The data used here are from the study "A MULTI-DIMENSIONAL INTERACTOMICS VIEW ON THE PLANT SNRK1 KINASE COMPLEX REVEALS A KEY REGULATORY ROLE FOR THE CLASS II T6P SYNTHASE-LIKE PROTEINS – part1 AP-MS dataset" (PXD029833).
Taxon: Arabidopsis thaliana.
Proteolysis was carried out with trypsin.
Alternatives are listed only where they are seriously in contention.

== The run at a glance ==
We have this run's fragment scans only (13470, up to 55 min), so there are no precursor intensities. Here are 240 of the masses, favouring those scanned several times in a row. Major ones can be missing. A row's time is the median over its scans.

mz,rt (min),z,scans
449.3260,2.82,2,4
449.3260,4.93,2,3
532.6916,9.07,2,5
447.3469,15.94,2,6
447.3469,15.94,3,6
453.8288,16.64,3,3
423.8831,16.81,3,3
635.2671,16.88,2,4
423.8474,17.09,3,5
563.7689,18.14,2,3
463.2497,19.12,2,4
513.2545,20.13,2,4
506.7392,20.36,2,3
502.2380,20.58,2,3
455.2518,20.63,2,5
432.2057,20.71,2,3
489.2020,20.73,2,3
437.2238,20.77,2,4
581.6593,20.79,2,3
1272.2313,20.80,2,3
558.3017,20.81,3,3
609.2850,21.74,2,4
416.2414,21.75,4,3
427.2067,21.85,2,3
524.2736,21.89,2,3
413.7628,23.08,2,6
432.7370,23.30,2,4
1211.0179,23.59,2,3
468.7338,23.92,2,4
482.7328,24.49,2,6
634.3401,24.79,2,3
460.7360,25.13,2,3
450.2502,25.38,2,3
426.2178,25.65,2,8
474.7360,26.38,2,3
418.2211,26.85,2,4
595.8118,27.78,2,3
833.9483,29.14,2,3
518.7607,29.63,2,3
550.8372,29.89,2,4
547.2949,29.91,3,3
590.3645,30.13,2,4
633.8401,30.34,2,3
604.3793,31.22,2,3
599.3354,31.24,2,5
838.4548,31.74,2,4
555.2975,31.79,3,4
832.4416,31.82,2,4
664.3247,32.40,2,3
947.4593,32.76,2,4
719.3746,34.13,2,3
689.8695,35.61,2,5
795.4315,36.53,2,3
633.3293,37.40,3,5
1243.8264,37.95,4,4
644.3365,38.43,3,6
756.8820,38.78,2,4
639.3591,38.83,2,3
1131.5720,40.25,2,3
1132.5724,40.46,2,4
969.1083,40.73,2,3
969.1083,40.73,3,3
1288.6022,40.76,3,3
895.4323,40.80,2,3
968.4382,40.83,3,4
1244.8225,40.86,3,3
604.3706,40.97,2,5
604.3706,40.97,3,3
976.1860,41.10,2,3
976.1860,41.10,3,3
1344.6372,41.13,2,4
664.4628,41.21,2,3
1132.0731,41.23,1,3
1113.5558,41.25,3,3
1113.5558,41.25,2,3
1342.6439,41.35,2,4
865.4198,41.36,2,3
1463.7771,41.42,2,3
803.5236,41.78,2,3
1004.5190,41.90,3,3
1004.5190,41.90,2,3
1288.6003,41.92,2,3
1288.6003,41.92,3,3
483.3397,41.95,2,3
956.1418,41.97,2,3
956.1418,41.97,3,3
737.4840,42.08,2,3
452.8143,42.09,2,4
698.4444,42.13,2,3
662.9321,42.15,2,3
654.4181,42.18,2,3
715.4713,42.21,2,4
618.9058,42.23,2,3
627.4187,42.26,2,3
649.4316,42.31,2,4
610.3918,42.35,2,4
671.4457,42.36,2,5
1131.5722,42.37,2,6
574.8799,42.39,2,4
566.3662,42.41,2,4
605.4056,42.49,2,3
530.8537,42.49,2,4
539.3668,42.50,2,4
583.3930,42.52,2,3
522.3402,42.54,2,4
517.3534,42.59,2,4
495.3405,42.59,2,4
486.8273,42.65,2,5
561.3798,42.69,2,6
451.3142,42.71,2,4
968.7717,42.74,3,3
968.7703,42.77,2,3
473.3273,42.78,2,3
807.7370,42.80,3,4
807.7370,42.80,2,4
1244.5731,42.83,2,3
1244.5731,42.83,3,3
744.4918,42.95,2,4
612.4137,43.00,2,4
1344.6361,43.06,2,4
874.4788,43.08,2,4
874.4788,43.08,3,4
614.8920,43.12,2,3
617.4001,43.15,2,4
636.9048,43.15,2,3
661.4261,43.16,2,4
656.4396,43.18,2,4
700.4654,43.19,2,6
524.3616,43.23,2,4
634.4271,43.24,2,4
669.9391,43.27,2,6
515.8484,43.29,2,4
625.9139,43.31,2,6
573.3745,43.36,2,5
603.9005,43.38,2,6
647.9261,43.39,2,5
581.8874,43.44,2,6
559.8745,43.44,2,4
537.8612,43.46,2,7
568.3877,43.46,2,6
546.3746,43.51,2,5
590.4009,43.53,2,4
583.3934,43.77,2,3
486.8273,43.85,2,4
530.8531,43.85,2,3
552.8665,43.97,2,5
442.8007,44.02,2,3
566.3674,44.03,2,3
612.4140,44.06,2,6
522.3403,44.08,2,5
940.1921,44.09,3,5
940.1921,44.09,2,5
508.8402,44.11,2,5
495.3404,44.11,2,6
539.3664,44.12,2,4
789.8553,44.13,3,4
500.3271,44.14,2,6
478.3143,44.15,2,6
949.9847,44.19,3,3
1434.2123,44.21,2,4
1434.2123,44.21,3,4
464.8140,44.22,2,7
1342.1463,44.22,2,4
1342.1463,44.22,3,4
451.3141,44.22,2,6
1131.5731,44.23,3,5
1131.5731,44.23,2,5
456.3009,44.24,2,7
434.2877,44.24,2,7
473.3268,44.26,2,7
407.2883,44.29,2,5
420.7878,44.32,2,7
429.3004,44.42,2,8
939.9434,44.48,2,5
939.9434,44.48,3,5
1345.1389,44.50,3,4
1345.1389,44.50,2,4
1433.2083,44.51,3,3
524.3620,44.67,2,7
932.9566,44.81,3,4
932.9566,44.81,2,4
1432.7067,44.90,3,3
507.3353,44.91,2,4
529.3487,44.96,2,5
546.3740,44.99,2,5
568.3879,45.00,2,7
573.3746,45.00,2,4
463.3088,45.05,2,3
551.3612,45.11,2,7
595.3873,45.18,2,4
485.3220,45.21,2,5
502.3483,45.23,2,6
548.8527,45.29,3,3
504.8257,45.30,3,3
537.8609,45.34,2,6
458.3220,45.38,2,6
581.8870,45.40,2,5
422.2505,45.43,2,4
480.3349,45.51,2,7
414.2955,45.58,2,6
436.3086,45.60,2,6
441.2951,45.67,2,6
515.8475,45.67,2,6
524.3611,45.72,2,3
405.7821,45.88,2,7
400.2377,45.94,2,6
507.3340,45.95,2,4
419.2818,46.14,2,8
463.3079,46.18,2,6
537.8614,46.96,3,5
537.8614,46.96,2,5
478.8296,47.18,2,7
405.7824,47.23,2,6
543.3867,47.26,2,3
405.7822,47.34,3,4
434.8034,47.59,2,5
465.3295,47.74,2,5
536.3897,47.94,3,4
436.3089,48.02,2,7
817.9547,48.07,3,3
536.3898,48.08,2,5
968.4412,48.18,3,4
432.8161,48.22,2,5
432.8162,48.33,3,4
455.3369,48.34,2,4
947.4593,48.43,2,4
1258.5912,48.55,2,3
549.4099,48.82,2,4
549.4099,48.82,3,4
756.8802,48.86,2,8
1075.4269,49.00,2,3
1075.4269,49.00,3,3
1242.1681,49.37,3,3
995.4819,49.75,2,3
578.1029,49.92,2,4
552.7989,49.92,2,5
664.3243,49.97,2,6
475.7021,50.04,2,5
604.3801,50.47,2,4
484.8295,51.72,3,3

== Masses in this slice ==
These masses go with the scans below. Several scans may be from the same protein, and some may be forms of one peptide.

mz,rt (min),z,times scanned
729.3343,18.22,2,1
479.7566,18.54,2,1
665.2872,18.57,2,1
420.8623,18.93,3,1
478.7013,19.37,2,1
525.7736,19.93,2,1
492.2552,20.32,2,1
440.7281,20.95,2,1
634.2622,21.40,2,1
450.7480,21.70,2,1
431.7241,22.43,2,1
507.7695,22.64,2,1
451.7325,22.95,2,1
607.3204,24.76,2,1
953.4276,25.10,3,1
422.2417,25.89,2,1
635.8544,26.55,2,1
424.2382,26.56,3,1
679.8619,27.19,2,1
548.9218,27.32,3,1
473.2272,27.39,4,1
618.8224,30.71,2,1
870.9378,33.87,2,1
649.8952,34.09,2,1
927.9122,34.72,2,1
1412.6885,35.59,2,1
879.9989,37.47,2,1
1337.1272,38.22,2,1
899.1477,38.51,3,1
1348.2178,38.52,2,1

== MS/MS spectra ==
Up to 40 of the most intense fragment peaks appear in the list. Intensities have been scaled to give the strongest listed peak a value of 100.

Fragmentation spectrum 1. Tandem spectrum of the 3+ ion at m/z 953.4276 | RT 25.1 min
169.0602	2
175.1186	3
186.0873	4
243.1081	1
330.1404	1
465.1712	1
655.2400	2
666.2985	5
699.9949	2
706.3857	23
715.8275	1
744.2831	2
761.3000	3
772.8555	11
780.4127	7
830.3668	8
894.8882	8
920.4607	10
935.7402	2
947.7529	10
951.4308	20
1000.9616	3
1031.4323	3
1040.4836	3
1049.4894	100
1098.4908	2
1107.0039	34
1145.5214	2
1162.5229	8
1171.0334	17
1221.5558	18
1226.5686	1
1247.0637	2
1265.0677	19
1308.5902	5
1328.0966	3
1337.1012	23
Possible identities: {"GQGSSTQDPVLEDNVGSRPEESQGGGDR": 0.99}
Fragment ions: b2-17 = 169.0602 | y1 = 175.1186 | b2 = 186.0873 | b3 = 243.1081 | b4 = 330.1404 | y13^2 = 666.2985 | y14^2 = 715.8275 | b8-17 = 744.2831 | b8 = 761.3000 | y15^2 = 772.8555 | y16^2 = 830.3668 | y17^2 = 894.8882 | precursor-17^3 = 947.7529 | y18^2 = 951.4308 | y19^2 = 1000.9616 | y10 = 1031.4323 | y20-18^2 = 1040.4836 | y20^2 = 1049.4894 | y21-17^2 = 1098.4908 | y21^2 = 1107.0039 | y22-17^2 = 1162.5229 | y22^2 = 1171.0334 | y23^2 = 1221.5558 | y24^2 = 1265.0677 | y25^2 = 1308.5902 | y26-18^2 = 1328.0966 | y26^2 = 1337.1012

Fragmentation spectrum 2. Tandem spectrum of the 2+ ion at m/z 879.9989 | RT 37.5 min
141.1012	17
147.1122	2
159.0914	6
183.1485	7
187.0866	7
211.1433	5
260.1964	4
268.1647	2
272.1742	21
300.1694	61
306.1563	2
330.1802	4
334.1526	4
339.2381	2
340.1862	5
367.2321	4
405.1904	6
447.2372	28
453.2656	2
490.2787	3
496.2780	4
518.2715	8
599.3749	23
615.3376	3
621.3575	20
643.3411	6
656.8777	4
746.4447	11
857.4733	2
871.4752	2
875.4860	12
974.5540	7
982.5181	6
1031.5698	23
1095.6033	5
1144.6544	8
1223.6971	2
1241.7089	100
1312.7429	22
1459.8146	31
Possible identities: {"LWFAPLGVEFPLEIK": 0.99}
Fragment ions: y1 = 147.1122 | immonium W = 159.0914 | internal PL-28 = 183.1485 | internal PL = 211.1433 | y2 = 260.1964 | internal PLG = 268.1647 | a2 = 272.1742 | b2 = 300.1694 | internal WF-28 = 306.1563 | internal WF = 334.1526 | internal PLE = 340.1862 | internal PLGV = 367.2321 | internal WFA = 405.1904 | b3 = 447.2372 | internal PLEI = 453.2656 | a4 = 490.2787 | internal PLGVE = 496.2780 | b4 = 518.2715 | y5 = 599.3749 | y11^2 = 621.3575 | internal PLGVEF = 643.3411 | y12^2 = 656.8777 | y6 = 746.4447 | y7-18 = 857.4733 | precursor-17^2 = 871.4752 | y7 = 875.4860 | y8 = 974.5540 | y9 = 1031.5698 | y10 = 1144.6544 | y11-18 = 1223.6971 | y11 = 1241.7089 | y12 = 1312.7429 | y13 = 1459.8146

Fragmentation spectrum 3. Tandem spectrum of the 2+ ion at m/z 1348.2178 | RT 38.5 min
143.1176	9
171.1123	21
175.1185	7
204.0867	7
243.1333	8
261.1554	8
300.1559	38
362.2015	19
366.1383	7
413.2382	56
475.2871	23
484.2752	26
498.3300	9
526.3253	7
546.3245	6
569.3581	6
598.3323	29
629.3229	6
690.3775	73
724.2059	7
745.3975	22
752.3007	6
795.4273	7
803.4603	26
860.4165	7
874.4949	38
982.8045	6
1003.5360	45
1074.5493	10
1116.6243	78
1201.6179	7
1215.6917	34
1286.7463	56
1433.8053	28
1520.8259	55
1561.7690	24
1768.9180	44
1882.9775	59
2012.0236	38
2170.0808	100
Possible identities: {"GIELIASENFTSFAVIEALGSALTNK": 0.99}
Fragment ions: a2 = 143.1176 | b2 = 171.1123 | internal IE = 243.1333 | y2 = 261.1554 | b3 = 300.1559 | y3 = 362.2015 | b4 = 413.2382 | y4 = 475.2871 | a5 = 498.3300 | b5 = 526.3253 | y5 = 546.3245 | y7 = 690.3775 | b8-18 = 795.4273 | y8 = 803.4603 | y9 = 874.4949 | y10 = 1003.5360 | b10 = 1074.5493 | y11 = 1116.6243 | y12 = 1215.6917 | y13 = 1286.7463 | y14 = 1433.8053 | y15 = 1520.8259 | b15-18 = 1561.7690 | y17 = 1768.9180 | y18 = 1882.9775 | y19 = 2012.0236 | y21 = 2170.0808

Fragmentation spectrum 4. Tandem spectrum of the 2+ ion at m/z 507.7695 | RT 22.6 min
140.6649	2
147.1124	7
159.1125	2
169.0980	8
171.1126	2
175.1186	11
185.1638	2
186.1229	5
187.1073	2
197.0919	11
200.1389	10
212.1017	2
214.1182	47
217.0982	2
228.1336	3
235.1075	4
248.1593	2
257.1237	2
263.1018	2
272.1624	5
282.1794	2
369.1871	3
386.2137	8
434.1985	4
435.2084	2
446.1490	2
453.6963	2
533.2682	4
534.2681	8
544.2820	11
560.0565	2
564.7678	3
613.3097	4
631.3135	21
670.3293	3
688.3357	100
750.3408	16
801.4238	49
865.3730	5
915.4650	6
Possible identities: {"VNIGSGTPNR": 0.99}
Fragment ions: internal IG = 171.1126 | y1 = 175.1186 | a2 = 186.1229 | b2-17 = 197.0919 | internal NI-28 = 200.1389 | internal PN = 212.1017 | b2 = 214.1182 | internal NI = 228.1336 | y3-17 = 369.1871 | y3 = 386.2137 | y5 = 544.2820 | y6-18 = 613.3097 | y6 = 631.3135 | y7-18 = 670.3293 | y7 = 688.3357 | y8 = 801.4238 | y9 = 915.4650

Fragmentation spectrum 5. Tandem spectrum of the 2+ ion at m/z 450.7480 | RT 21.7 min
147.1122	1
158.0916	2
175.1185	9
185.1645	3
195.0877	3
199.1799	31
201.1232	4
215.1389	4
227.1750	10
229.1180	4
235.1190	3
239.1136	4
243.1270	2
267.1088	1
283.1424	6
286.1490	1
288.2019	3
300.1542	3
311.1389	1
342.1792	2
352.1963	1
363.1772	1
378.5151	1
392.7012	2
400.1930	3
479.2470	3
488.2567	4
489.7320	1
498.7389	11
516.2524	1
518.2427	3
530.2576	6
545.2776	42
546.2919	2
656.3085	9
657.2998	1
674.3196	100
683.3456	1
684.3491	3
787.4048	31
Possible identities: {"ILEGANQR": 0.99}
Fragment ions: y1-17 = 158.0916 | y1 = 175.1185 | a2 = 199.1799 | b2 = 227.1750 | y2-17 = 286.1490 | internal LEG = 300.1542 | y3-17 = 400.1930 | y4 = 488.2567 | y5 = 545.2776 | y6-18 = 656.3085 | y6-17 = 657.2998 | y6 = 674.3196 | y7 = 787.4048

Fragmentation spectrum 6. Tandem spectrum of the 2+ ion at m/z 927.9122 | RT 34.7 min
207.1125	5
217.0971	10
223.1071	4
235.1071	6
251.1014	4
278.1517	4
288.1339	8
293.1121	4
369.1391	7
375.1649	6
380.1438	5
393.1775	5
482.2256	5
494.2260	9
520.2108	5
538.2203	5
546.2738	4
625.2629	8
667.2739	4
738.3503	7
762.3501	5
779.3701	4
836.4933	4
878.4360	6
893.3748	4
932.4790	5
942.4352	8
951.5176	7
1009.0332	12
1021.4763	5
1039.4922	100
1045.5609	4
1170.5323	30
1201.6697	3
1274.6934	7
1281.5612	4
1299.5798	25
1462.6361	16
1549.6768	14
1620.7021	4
Possible identities: {"FSASYEMPGFLMSEMK": 0.99}
Fragment ions: a2 = 207.1125 | b2-18 = 217.0971 | internal SY-28 = 223.1071 | b2 = 235.1071 | internal SY = 251.1014 | y2 = 278.1517 | b3-18 = 288.1339 | internal YE = 293.1121 | b4-18 = 375.1649 | internal SYE = 380.1438 | b4 = 393.1775 | y4 = 494.2260 | b5-18 = 538.2203 | internal PGFLM = 546.2738 | y5 = 625.2629 | b6-18 = 667.2739 | y6 = 738.3503 | y8 = 942.4352 | y9-18 = 1021.4763 | y9 = 1039.4922 | y10 = 1170.5323 | y11-18 = 1281.5612 | y11 = 1299.5798 | y12 = 1462.6361 | y13 = 1549.6768 | y14 = 1620.7021

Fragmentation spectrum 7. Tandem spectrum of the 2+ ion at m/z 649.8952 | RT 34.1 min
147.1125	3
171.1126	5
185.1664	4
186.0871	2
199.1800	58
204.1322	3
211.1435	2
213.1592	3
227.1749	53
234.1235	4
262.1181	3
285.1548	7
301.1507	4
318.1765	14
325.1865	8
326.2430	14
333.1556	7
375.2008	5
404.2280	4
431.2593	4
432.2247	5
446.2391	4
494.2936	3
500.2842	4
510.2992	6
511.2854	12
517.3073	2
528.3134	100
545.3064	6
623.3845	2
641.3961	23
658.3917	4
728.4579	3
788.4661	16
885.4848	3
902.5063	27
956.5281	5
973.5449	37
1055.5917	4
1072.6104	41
Possible identities: {"IIVANFLPLNGK": 0.99}
Fragment ions: y1 = 147.1125 | internal VA = 171.1126 | internal IV-28 = 185.1664 | internal AN = 186.0871 | a2 = 199.1800 | y2 = 204.1322 | internal LP = 211.1435 | internal IV = 213.1592 | b2 = 227.1749 | internal NF-28 = 234.1235 | internal NF = 262.1181 | internal VAN = 285.1548 | y3-17 = 301.1507 | y3 = 318.1765 | internal PLN = 325.1865 | b3 = 326.2430 | internal ANF = 333.1556 | internal NFL = 375.2008 | y4 = 431.2593 | internal VANF = 432.2247 | internal ANFL = 446.2391 | b5-17 = 494.2936 | y5-17 = 511.2854 | y5 = 528.3134 | y6 = 641.3961 | b6 = 658.3917 | y7 = 788.4661 | y8-17 = 885.4848 | y8 = 902.5063 | y9 = 973.5449 | y10-17 = 1055.5917 | y10 = 1072.6104

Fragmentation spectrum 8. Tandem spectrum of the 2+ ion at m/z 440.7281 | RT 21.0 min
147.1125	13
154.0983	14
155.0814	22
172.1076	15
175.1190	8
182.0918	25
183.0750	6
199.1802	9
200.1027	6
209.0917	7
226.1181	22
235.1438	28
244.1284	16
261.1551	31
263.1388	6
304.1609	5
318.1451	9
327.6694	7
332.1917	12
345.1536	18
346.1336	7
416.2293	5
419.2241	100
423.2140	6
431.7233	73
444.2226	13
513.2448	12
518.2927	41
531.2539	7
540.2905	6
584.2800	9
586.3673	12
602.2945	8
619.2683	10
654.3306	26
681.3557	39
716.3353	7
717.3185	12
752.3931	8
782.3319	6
Possible identities: {"QAYLTER": 0.90}
Fragment ions: a2 = 172.1076 | y1 = 175.1190 | b2-18 = 182.0918 | b2-17 = 183.0750 | b2 = 200.1027 | y2 = 304.1609 | b3-18 = 345.1536 | precursor-18^2 = 431.7233 | y4 = 518.2927 | y5 = 681.3557 | y6 = 752.3931

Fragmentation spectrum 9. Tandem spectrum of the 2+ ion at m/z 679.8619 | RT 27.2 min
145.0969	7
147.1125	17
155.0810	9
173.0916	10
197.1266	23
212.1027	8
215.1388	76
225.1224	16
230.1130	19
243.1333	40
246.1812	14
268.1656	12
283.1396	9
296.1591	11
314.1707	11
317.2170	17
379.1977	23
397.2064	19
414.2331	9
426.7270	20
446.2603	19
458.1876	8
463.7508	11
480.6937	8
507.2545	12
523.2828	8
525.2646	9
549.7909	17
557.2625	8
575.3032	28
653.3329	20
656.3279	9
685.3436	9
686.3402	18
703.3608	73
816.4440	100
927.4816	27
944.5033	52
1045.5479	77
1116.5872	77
Possible identities: {"ELATQIQEEAVK": 0.99}
Fragment ions: internal AT-28 = 145.0969 | y1 = 147.1125 | internal AT-18 = 155.0810 | internal AT = 173.0916 | internal TQ-18 = 212.1027 | a2 = 215.1388 | b2-18 = 225.1224 | internal TQ = 230.1130 | b2 = 243.1333 | y2 = 246.1812 | b3-18 = 296.1591 | b3 = 314.1707 | y3 = 317.2170 | b4-18 = 397.2064 | internal LATQ = 414.2331 | y4 = 446.2603 | internal QEEA = 458.1876 | y8-18^2 = 463.7508 | y9^2 = 523.2828 | b5-18 = 525.2646 | y10-18^2 = 549.7909 | y5 = 575.3032 | y6-18 = 685.3436 | y6-17 = 686.3402 | y6 = 703.3608 | y7 = 816.4440 | y8-17 = 927.4816 | y8 = 944.5033 | y9 = 1045.5479 | y10 = 1116.5872

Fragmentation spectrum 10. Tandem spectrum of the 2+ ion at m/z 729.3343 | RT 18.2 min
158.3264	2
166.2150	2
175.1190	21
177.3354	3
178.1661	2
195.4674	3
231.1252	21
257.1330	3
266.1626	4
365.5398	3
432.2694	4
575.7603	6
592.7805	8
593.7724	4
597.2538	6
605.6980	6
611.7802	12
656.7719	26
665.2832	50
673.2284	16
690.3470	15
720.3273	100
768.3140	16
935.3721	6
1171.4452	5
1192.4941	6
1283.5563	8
Possible identities: {"KHEEEDEETRR": 0.95}
Fragment ions: y1 = 175.1190 | b2 = 266.1626 | y3 = 432.2694 | y10-17^2 = 656.7719 | y10^2 = 665.2832 | y5 = 690.3470 | precursor-18^2 = 720.3273 | b6 = 768.3140 | y9 = 1192.4941 | b10 = 1283.5563

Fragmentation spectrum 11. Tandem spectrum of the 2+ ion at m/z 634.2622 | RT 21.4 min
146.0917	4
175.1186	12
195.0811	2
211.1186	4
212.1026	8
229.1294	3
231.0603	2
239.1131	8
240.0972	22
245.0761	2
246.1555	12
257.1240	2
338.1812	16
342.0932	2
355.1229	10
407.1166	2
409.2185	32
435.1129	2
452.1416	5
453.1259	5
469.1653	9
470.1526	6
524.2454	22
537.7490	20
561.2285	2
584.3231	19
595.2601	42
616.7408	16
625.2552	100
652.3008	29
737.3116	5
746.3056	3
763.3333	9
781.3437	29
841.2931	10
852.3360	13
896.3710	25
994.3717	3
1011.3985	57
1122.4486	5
Possible identities: {"QQDDEQDYAR": 0.99}
Fragment ions: y1 = 175.1186 | a2 = 229.1294 | internal DD = 231.0603 | b2-18 = 239.1131 | b2-17 = 240.0972 | internal DE = 245.0761 | y2 = 246.1555 | b2 = 257.1240 | b3-17 = 355.1229 | y3 = 409.2185 | b4-18 = 469.1653 | b4-17 = 470.1526 | y4 = 524.2454 | y9-18^2 = 561.2285 | precursor-18^2 = 625.2552 | y5 = 652.3008 | y6-18 = 763.3333 | y6 = 781.3437 | b7-18 = 841.2931 | y7 = 896.3710 | y8-17 = 994.3717 | y8 = 1011.3985

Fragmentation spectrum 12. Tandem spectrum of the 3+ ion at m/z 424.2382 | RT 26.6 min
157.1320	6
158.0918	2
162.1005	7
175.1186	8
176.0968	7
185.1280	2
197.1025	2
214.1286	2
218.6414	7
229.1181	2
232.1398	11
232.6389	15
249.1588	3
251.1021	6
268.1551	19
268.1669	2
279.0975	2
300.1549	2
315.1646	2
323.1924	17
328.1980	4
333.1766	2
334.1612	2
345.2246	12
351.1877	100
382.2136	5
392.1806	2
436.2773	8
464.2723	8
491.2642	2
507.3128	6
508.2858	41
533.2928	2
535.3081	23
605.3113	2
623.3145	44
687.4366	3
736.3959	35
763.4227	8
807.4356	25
Possible identities: {"RGHIALDYLGR": 0.99}
Fragment ions: internal IA-28 = 157.1320 | y1-17 = 158.0918 | y1 = 175.1186 | b3^2 = 176.0968 | internal IA = 185.1280 | b2-17 = 197.1025 | b2 = 214.1286 | internal LD = 229.1181 | y2 = 232.1398 | b4^2 = 232.6389 | internal DY-28 = 251.1021 | b5^2 = 268.1551 | internal DY = 279.0975 | internal ALD = 300.1549 | a3 = 323.1924 | y3-17 = 328.1980 | b3-18 = 333.1766 | b3-17 = 334.1612 | y3 = 345.2246 | b3 = 351.1877 | b7^2 = 382.2136 | internal LDY = 392.1806 | a4 = 436.2773 | b4 = 464.2723 | y4-17 = 491.2642 | a5 = 507.3128 | y4 = 508.2858 | b5 = 535.3081 | y5 = 623.3145 | y6 = 736.3959 | b7 = 763.4227 | y7 = 807.4356

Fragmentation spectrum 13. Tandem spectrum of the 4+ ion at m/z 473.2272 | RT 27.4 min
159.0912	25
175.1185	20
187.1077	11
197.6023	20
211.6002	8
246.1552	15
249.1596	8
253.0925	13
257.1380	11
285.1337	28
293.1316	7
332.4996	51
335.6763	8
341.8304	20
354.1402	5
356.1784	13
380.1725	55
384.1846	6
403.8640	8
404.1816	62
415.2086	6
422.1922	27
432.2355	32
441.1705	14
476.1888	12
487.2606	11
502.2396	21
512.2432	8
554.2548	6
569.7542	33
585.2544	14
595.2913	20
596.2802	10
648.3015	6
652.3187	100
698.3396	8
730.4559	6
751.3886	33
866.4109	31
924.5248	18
Possible identities: {"HFHYISTHDVGYWAR at M+1": 0.99}
Fragment ions: immonium W = 159.0912 | y1 = 175.1185 | b3^2 = 211.6002 | y2 = 246.1552 | internal HD = 253.0925 | a2 = 257.1380 | b2 = 285.1337 | b4^2 = 293.1316 | b8^3 = 341.8304 | internal THD = 354.1402 | b9^3 = 380.1725 | b6-18^2 = 384.1846 | b3-18 = 404.1816 | y3-17 = 415.2086 | b3 = 422.1922 | y3 = 432.2355 | internal STHD = 441.1705 | y8^2 = 502.2396 | b8^2 = 512.2432 | b9^2 = 569.7542 | b4 = 585.2544 | y4 = 595.2913 | y10^2 = 596.2802 | y5 = 652.3187 | b5 = 698.3396 | y6 = 751.3886 | y7 = 866.4109

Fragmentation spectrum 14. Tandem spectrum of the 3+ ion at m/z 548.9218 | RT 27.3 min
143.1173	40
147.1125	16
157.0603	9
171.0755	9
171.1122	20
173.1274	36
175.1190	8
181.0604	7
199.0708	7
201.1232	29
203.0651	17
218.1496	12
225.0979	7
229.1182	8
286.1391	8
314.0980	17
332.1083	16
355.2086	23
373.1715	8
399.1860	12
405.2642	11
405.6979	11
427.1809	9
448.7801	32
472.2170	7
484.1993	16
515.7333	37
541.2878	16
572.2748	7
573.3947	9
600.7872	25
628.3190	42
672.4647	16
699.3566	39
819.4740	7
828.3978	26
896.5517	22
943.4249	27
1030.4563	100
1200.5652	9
Possible identities: {"ESDLGISDEASWHAK": 0.99}
Fragment ions: internal LG-28 = 143.1173 | y1 = 147.1125 | internal LG = 171.1122 | b2-18 = 199.0708 | y2-17 = 201.1232 | internal SD = 203.0651 | y2 = 218.1496 | internal DL = 229.1182 | internal DLG = 286.1391 | b3-18 = 314.0980 | b3 = 332.1083 | y3 = 355.2086 | internal SDLG = 373.1715 | y7-18^2 = 405.6979 | b4-18 = 427.1809 | y8^2 = 472.2170 | b5-18 = 484.1993 | y9^2 = 515.7333 | y4 = 541.2878 | y10^2 = 572.2748 | y11^2 = 600.7872 | y5 = 628.3190 | y6 = 699.3566 | y7 = 828.3978 | y8 = 943.4249 | y9 = 1030.4563 | y11 = 1200.5652

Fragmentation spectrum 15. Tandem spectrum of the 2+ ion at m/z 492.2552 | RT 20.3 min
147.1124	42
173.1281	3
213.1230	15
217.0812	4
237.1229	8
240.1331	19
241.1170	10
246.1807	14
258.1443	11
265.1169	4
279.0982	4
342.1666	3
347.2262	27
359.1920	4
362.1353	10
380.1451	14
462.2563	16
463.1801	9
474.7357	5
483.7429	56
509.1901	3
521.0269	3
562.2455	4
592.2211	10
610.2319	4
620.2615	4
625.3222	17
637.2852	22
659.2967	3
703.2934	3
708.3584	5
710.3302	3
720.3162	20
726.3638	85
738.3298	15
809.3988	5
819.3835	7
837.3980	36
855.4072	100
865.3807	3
Possible identities: {"KETYDTVK": 0.99}
Fragment ions: y1 = 147.1124 | internal DT = 217.0812 | internal TY-28 = 237.1229 | b2-18 = 240.1331 | b2-17 = 241.1170 | y2 = 246.1807 | b2 = 258.1443 | internal TY = 265.1169 | internal YD = 279.0982 | b3-17 = 342.1666 | y3 = 347.2262 | b3 = 359.1920 | internal TYD-18 = 362.1353 | internal TYD = 380.1451 | y4 = 462.2563 | precursor-17^2 = 483.7429 | internal ETYD = 509.1901 | b5-17 = 620.2615 | y5 = 625.3222 | b5 = 637.2852 | y6-18 = 708.3584 | a6 = 710.3302 | b6-18 = 720.3162 | y6 = 726.3638 | b6 = 738.3298 | a7 = 809.3988 | b7-18 = 819.3835 | b7 = 837.3980 | y7 = 855.4072

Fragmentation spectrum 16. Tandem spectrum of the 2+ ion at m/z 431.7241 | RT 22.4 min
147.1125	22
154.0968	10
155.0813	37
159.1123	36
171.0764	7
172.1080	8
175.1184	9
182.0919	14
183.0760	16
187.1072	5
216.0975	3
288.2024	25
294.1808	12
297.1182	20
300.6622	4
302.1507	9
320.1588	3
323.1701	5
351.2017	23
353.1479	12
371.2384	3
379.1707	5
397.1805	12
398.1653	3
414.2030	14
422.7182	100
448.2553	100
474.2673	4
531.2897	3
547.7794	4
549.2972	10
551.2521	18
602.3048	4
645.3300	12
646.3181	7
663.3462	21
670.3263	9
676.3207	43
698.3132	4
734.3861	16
Possible identities: {"QANTPGFK": 0.99}
Fragment ions: y1 = 147.1125 | internal PG = 155.0813 | a2 = 172.1080 | b2-18 = 182.0919 | b2-17 = 183.0760 | internal NT = 216.0975 | y2 = 294.1808 | b3-17 = 297.1182 | internal PGF = 302.1507 | y6-18^2 = 323.1701 | y3 = 351.2017 | b4-18 = 397.1805 | b4-17 = 398.1653 | precursor-18^2 = 422.7182 | y4 = 448.2553 | y5-18 = 531.2897 | y5 = 549.2972 | b6-18 = 551.2521 | y6-18 = 645.3300 | y6-17 = 646.3181 | y6 = 663.3462 | y7 = 734.3861

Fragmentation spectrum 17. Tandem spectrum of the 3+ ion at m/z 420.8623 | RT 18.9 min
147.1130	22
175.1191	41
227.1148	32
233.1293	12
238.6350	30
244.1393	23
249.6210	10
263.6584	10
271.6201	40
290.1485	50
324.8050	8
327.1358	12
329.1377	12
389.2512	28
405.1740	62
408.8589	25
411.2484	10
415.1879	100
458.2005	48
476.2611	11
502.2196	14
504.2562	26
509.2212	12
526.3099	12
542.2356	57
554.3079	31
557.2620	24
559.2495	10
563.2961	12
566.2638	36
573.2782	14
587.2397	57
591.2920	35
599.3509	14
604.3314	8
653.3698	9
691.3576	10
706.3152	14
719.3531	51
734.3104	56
Possible identities: {"SRPYSQHDDR": 0.99}
Fragment ions: y1 = 175.1191 | b2-17 = 227.1148 | b2 = 244.1393 | y4^2 = 271.6201 | y2 = 290.1485 | y5-17^2 = 327.1358 | y3 = 405.1740 | precursor-17^3 = 415.1879 | a4 = 476.2611 | b4 = 504.2562 | y8^2 = 509.2212 | y4 = 542.2356 | a5 = 563.2961 | b5-18 = 573.2782 | b5 = 591.2920 | a6 = 691.3576 | b6 = 719.3531

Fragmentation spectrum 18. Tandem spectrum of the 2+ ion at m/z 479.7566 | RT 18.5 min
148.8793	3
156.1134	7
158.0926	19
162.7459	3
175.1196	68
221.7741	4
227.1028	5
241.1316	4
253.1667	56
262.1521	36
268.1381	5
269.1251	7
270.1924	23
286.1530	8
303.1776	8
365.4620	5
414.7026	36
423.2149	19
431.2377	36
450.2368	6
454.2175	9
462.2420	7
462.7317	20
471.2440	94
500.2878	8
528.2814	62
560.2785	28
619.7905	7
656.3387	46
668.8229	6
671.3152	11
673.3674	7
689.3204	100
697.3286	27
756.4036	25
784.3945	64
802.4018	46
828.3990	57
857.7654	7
Possible identities: {"IREEQQR": 0.90}
Fragment ions: y1-17 = 158.0926 | y1 = 175.1196 | b2-17 = 253.1667 | b2 = 270.1924 | y2-17 = 286.1530 | y2 = 303.1776 | y6-17^2 = 414.7026 | y6^2 = 423.2149 | y3 = 431.2377 | precursor-17^2 = 471.2440 | b4 = 528.2814 | y4 = 560.2785 | b5 = 656.3387 | y5-18 = 671.3152 | y5 = 689.3204 | a6 = 756.4036 | b6 = 784.3945 | y6-17 = 828.3990

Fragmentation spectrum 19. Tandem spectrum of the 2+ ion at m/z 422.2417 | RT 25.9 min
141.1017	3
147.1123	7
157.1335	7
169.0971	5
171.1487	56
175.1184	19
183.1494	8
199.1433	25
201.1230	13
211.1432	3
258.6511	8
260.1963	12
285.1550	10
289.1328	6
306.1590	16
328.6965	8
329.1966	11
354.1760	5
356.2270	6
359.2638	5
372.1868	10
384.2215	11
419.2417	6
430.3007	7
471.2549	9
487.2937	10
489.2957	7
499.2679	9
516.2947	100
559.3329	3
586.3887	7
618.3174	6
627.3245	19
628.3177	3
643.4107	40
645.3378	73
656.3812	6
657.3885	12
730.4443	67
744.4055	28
Possible identities: {"VVEPIMR": 0.99}
Fragment ions: a2 = 171.1487 | y1 = 175.1184 | internal PI-28 = 183.1494 | b2 = 199.1433 | internal PI = 211.1432 | y4^2 = 258.6511 | y2-17 = 289.1328 | y2 = 306.1590 | y3 = 419.2417 | y4-17 = 499.2679 | y4 = 516.2947 | y5-18 = 627.3245 | y5 = 645.3378 | y6 = 744.4055

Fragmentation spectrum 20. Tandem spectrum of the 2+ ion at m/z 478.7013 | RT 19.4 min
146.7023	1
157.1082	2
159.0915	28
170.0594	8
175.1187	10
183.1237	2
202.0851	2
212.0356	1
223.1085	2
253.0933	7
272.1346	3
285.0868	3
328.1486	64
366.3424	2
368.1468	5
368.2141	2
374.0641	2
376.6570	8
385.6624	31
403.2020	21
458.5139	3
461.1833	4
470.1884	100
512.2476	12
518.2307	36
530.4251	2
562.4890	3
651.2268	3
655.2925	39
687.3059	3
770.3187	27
Possible identities: {"WDHDNNR": 0.98}
Fragment ions: y1-18 = 157.1082 | immonium W = 159.0915 | y1 = 175.1187 | internal DH = 253.0933 | y2-17 = 272.1346 | y5^2 = 328.1486 | y6-18^2 = 376.6570 | y6^2 = 385.6624 | y3 = 403.2020 | precursor-17^2 = 470.1884 | y4 = 518.2307 | y5 = 655.2925 | y6 = 770.3187

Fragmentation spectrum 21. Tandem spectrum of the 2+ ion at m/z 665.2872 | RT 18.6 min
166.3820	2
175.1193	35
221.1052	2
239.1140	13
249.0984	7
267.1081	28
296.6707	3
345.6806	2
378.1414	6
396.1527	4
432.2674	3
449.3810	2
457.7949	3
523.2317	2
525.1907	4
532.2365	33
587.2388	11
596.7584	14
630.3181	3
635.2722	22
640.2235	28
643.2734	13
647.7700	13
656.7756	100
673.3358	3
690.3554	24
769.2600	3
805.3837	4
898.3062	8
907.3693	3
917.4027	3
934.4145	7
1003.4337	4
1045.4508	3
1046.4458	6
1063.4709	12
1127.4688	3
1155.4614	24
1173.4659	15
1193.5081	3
Against scan 10, the neutral mass is about 128.09 Da lighter. Recurring here: that scan's y1, y3 and y5. Shifted by that mass: that scan's b6 to 640.2235 (b5 here), b10 to 1155.4614 (b9 here).
Possible identities: {"HEEEDEETRR": 0.99}
Fragment ions: y1 = 175.1193 | a2 = 239.1140 | b2-18 = 249.0984 | b2 = 267.1081 | y5^2 = 345.6806 | b3-18 = 378.1414 | b3 = 396.1527 | y3 = 432.2674 | y8-18^2 = 523.2317 | b4 = 525.1907 | y8^2 = 532.2365 | y9^2 = 596.7584 | b5 = 640.2235 | precursor-17^2 = 656.7756 | y5-17 = 673.3358 | y5 = 690.3554 | b6 = 769.2600 | y6 = 805.3837 | b7 = 898.3062 | y7-17 = 917.4027 | y7 = 934.4145 | y8-18 = 1045.4508 | y8-17 = 1046.4458 | y8 = 1063.4709 | a9 = 1127.4688 | b9 = 1155.4614

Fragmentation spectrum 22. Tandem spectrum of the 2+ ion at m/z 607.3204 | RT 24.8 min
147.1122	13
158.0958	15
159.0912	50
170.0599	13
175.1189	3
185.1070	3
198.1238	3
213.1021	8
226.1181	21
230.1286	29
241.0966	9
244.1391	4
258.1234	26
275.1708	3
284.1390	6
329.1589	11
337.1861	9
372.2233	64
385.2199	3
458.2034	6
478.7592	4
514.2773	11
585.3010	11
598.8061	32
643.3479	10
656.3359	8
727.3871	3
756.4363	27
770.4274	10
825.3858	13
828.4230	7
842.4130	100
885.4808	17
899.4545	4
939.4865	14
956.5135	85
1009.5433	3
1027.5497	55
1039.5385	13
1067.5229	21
Possible identities: {"WAAEIRDPQK": 0.99}
Fragment ions: y1 = 147.1122 | immonium W = 159.0912 | internal PQ-28 = 198.1238 | internal PQ = 226.1181 | a2 = 230.1286 | b2 = 258.1234 | y2 = 275.1708 | b3 = 329.1589 | y3 = 372.2233 | internal IRD = 385.2199 | b4 = 458.2034 | y8^2 = 478.7592 | y9^2 = 514.2773 | precursor-17^2 = 598.8061 | y5 = 643.3479 | b6 = 727.3871 | y6 = 756.4363 | b7-17 = 825.3858 | b7 = 842.4130 | y7 = 885.4808 | y8 = 956.5135 | y9-18 = 1009.5433 | y9 = 1027.5497 | b9 = 1067.5229

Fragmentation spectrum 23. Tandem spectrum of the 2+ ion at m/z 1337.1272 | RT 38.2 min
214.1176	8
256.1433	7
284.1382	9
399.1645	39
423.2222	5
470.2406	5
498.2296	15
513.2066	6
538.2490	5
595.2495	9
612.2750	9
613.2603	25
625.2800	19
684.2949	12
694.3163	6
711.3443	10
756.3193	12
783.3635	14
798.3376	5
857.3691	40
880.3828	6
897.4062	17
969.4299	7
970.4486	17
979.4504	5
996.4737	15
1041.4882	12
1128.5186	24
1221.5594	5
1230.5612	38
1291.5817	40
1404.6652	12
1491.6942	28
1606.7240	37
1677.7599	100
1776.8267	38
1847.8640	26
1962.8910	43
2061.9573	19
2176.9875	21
Possible identities: {"VNPWDVDAVADSLYSAITMSDFEK": 0.50, "VNPWDVDAVADSIYSAITMSDFEK": 0.50}
The sequence fits with Ile and with Leu.
Fragment ions under the best match: b2 = 214.1176 | internal PW-28 = 256.1433 | internal PW = 284.1382 | internal PWD = 399.1645 | y3 = 423.2222 | internal PWDV = 498.2296 | internal NPWD = 513.2066 | y4 = 538.2490 | b5-17 = 595.2495 | b5 = 612.2750 | internal PWDVD = 613.2603 | y5 = 625.2800 | internal PWDVDA = 684.2949 | b6-17 = 694.3163 | b6 = 711.3443 | y6 = 756.3193 | y7 = 857.3691 | b8-17 = 880.3828 | b8 = 897.4062 | y8 = 970.4486 | b9-17 = 979.4504 | b9 = 996.4737 | y9 = 1041.4882 | y10 = 1128.5186 | y22-18^2 = 1221.5594 | y22^2 = 1230.5612 | y11 = 1291.5817 | y12 = 1404.6652 | y13 = 1491.6942 | y14 = 1606.7240 | y15 = 1677.7599 | y16 = 1776.8267 | y17 = 1847.8640 | y18 = 1962.8910 | y19 = 2061.9573 | y20 = 2176.9875

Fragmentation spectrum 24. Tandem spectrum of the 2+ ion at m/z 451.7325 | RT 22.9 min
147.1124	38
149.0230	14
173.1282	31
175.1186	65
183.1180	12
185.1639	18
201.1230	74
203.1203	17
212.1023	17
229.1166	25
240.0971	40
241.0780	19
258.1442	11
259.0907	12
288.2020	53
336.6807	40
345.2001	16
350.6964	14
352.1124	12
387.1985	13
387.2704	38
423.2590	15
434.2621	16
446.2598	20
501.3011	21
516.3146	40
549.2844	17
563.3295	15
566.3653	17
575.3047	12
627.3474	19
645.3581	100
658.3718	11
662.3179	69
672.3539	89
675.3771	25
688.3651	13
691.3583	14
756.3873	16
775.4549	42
Possible identities: unidentified

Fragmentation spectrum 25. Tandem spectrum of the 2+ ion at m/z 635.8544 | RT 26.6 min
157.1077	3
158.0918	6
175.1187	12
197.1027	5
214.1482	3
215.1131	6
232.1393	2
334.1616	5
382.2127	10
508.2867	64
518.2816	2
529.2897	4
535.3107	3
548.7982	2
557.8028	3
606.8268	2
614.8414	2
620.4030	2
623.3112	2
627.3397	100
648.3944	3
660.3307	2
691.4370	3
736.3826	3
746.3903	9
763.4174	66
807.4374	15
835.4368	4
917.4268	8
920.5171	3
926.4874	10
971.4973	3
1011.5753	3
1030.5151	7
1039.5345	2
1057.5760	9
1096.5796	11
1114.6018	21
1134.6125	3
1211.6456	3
The same neutral mass as scan 12, in a different charge state and at about the same time. Recurring here: scan 12's b5, b7, b7^2, y1, y2, y4, y5 and y7.
Possible identities: {"RGHIALDYLGR": 0.99}
Fragment ions: y1-18 = 157.1077 | y1-17 = 158.0918 | y1 = 175.1187 | b2-17 = 197.1027 | y2-17 = 215.1131 | y2 = 232.1393 | b3-17 = 334.1616 | b7^2 = 382.2127 | y4 = 508.2867 | b5-17 = 518.2816 | y9^2 = 529.2897 | b5 = 535.3107 | b10^2 = 548.7982 | y10^2 = 557.8028 | y5 = 623.3112 | precursor-17^2 = 627.3397 | b6 = 648.3944 | b7-17 = 746.3903 | b7 = 763.4174 | y7 = 807.4374 | y8 = 920.5171 | b8 = 926.4874 | y9 = 1057.5760 | b10 = 1096.5796 | y10 = 1114.6018

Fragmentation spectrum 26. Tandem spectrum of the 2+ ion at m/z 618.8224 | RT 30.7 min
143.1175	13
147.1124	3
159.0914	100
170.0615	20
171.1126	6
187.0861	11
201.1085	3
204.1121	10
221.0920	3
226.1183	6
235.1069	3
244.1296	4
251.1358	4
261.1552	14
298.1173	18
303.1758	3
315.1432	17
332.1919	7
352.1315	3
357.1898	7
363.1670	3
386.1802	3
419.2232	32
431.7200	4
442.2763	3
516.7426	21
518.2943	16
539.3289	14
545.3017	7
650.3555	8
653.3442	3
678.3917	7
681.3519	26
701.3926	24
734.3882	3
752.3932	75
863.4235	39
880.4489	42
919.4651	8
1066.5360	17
Possible identities: {"GLWQAYVSANK": 0.99}
Fragment ions: a2 = 143.1175 | y1 = 147.1124 | immonium W = 159.0914 | b2 = 171.1126 | internal AY = 235.1069 | y2-17 = 244.1296 | y5-17^2 = 251.1358 | y2 = 261.1552 | internal WQ = 315.1432 | y3 = 332.1919 | b3 = 357.1898 | internal QAY = 363.1670 | internal WQA = 386.1802 | y4 = 419.2232 | y8-18^2 = 431.7200 | y5 = 518.2943 | y6 = 681.3519 | y7-18 = 734.3882 | y7 = 752.3932 | y8-17 = 863.4235 | y8 = 880.4489 | y9 = 1066.5360

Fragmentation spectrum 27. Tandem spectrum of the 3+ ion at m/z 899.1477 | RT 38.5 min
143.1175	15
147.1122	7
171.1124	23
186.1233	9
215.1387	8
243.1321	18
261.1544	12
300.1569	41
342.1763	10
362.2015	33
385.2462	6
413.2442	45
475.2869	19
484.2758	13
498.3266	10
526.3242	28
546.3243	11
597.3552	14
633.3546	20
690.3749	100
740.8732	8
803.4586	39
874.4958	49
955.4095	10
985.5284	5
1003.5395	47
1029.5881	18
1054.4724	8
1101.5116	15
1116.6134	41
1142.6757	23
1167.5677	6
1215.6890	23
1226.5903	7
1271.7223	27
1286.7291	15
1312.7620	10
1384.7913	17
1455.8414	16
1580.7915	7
Same neutral mass as scan 3, at another charge and at about the same time. The peaks in common include scan 3's y5, y7, y8, y9, y10, y11, y12 and y13.
Possible identities: {"GIELIASENFTSFAVIEALGSALTNK": 0.99}
Fragment ions: a2 = 143.1175 | y1 = 147.1122 | b2 = 171.1124 | internal LT = 215.1387 | internal IE = 243.1321 | y2 = 261.1544 | b3 = 300.1569 | y3 = 362.2015 | internal LIAS = 385.2462 | y4 = 475.2869 | a5 = 498.3266 | b5 = 526.3242 | y5 = 546.3243 | b6 = 597.3552 | y6 = 633.3546 | y7 = 690.3749 | y8 = 803.4586 | y9 = 874.4958 | y10-18 = 985.5284 | y10 = 1003.5395 | y11 = 1116.6134 | y12 = 1215.6890 | y13 = 1286.7291
Likely also present: NVQALEIELQSQLALK (2+, m/z 899.01): b3 = 342.1763 | y9 = 1029.5881 | y10 = 1142.6757 | y11 = 1271.7223 | y12 = 1384.7913 | y13 = 1455.8414

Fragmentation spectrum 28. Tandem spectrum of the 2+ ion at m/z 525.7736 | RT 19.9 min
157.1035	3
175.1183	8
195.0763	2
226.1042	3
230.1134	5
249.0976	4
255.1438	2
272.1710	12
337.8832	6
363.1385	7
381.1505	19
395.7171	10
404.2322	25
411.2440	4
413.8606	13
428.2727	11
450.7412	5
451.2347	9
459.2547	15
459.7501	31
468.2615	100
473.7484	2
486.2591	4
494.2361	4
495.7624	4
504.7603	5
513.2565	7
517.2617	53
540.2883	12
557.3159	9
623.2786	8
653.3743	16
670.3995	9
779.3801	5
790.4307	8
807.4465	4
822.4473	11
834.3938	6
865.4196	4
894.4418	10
Possible identities: {"DQHIERPR": 0.99}
Fragment ions: y1 = 175.1183 | y2-17 = 255.1438 | y2 = 272.1710 | b3-18 = 363.1385 | b3 = 381.1505 | y6-17^2 = 395.7171 | y6^2 = 404.2322 | y3-17 = 411.2440 | y3 = 428.2727 | y7-18^2 = 459.2547 | y7-17^2 = 459.7501 | y7^2 = 468.2615 | b4 = 494.2361 | precursor-17^2 = 517.2617 | y4-17 = 540.2883 | y4 = 557.3159 | b5 = 623.2786 | y5-17 = 653.3743 | y5 = 670.3995 | b6 = 779.3801 | y6-17 = 790.4307

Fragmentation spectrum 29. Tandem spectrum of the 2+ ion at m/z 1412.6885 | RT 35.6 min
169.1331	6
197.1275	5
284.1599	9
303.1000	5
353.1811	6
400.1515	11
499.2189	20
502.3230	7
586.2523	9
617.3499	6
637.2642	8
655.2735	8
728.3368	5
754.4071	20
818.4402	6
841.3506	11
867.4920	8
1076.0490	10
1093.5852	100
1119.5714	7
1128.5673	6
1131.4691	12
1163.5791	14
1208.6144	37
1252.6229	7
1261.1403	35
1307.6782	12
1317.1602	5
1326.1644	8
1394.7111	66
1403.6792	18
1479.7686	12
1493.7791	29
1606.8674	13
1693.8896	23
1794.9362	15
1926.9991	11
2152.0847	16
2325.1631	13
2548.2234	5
Possible identities: {"(+42.01)-MEPVSSWGNTSLVSVDPEIHDLIEK": 0.99}
Fragment ions: internal PV-28 = 169.1331 | internal PV = 197.1275 | internal PVS = 284.1599 | b2 = 303.1000 | b3 = 400.1515 | b4 = 499.2189 | y4 = 502.3230 | b5 = 586.2523 | y5 = 617.3499 | b6-18 = 655.2735 | y6 = 754.4071 | b7-18 = 841.3506 | y7 = 867.4920 | y9 = 1093.5852 | b10 = 1131.4691 | y21^2 = 1163.5791 | y10 = 1208.6144 | y23-18^2 = 1252.6229 | y11 = 1307.6782 | y24-18^2 = 1317.1602 | y24^2 = 1326.1644 | y12 = 1394.7111 | precursor-18^2 = 1403.6792 | y13 = 1493.7791 | y14 = 1606.8674 | y15 = 1693.8896 | y16 = 1794.9362 | y19 = 2152.0847

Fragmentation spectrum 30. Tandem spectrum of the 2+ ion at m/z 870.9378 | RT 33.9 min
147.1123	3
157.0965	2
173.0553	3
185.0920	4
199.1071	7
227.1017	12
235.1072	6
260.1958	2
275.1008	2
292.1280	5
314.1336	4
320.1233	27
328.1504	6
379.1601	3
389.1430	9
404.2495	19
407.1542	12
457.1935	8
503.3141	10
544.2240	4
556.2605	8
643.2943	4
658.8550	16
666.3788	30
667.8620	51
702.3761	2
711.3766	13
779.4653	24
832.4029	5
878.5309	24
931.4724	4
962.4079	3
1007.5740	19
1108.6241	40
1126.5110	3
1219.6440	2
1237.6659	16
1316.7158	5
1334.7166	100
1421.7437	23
Possible identities: {"DGFSPETEVIYVGSLK": 0.99}
Fragment ions: y1 = 147.1123 | internal VG = 157.0965 | b2 = 173.0553 | internal SP = 185.0920 | internal PE-28 = 199.1071 | internal PE = 227.1017 | internal FS = 235.1072 | y2 = 260.1958 | a3 = 292.1280 | internal SPE = 314.1336 | b3 = 320.1233 | internal PET = 328.1504 | a4 = 379.1601 | b4-18 = 389.1430 | y4 = 404.2495 | b4 = 407.1542 | internal PETE = 457.1935 | y5 = 503.3141 | internal PETEV = 556.2605 | y12-18^2 = 658.8550 | y6 = 666.3788 | y12^2 = 667.8620 | y13-18^2 = 702.3761 | y13^2 = 711.3766 | y7 = 779.4653 | y8 = 878.5309 | b9 = 962.4079 | y9 = 1007.5740 | y10 = 1108.6241 | y11-18 = 1219.6440 | y11 = 1237.6659 | y12-18 = 1316.7158 | y12 = 1334.7166 | y13 = 1421.7437

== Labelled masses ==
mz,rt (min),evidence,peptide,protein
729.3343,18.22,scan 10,KHEEEDEETRR,At3g47120
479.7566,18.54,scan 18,IREEQQR,-
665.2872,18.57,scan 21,HEEEDEETRR,At3g47120
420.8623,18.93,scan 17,SRPYSQHDDR,At3g19650 (Q9LJN1)
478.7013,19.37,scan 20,WDHDNNR,a variant or close relative of At3g47120
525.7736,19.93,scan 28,DQHIERPR,RH52
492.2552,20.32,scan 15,KETYDTVK,TPS10
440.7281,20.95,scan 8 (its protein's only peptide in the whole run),QAYLTER,EDS1 (rests on one peptide)
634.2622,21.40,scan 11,QQDDEQDYAR,ERF115
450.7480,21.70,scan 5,ILEGANQR,RH14
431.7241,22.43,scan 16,QANTPGFK,SHM4
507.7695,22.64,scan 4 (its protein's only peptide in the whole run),VNIGSGTPNR,hypothetical protein (A0A7G2EFV0) (rests on one peptide)
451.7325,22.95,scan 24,unknown,-
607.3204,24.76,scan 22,WAAEIRDPQK,ERF115
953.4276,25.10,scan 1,GQGSSTQDPVLEDNVGSRPEESQGGGDR,a variant or close relative of At4g19190
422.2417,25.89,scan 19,VVEPIMR,TPS10
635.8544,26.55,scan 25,RGHIALDYLGR,TPS10
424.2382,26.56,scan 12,RGHIALDYLGR,TPS10
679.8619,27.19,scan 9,ELATQIQEEAVK,RH14
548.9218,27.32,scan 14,ESDLGISDEASWHAK,At3g47120
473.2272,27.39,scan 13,HFHYISTHDVGYWAR at M+1,TPS10
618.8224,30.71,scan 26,GLWQAYVSANK,TPS10
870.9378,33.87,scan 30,DGFSPETEVIYVGSLK,TPS10
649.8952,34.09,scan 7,IIVANFLPLNGK,TPS10
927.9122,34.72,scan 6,FSASYEMPGFLMSEMK,SHM4
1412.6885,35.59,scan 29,(+42.01)-MEPVSSWGNTSLVSVDPEIHDLIEK,SHM4
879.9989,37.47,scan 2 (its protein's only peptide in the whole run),LWFAPLGVEFPLEIK,F16J13.140 (rests on one peptide)
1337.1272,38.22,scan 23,VNPWDVDAVADSLYSAITMSDFEK (I or L uncertain),TPS10
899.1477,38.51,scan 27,GIELIASENFTSFAVIEALGSALTNK,SHM4
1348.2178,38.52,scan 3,GIELIASENFTSFAVIEALGSALTNK,SHM4

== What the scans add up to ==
- Scans 3, 6, 16, 27 and 29: 4 peptides of Serine hydroxymethyltransferase 4 (SHM4, O23254). These scans cover residues 1-25, 33-58, 305-312 and 453-468 of its 471 residues.
- Scans 5 and 9: 2 peptides of DEAD-box ATP-dependent RNA helicase 14 (RH14, Q8H136). These scans cover residues 241-252 and 520-527 of its 619 residues.
- Scans 7, 12, 13, 15, 19, 23, 25, 26 and 30: 8 peptides of Probable alpha,alpha-trehalose-phosphate synthase [UDP-forming] 10 (TPS10, O80738). These scans cover residues 62-73, 96-111, 175-185, 285-295, 391-398, 494-517, 524-538 and 684-690 of its 861 residues.
- Scans 10, 14, 20 and 21: 4 peptides of Zinc finger CCCH domain-containing protein 42 (At3g47120, Q9SD61) or of its close relatives.
- Scans 11 and 22: 2 peptides of Ethylene-responsive transcription factor ERF115 (ERF115, Q9LY29). These scans cover residues 103-112 and 240-249 of its 263 residues.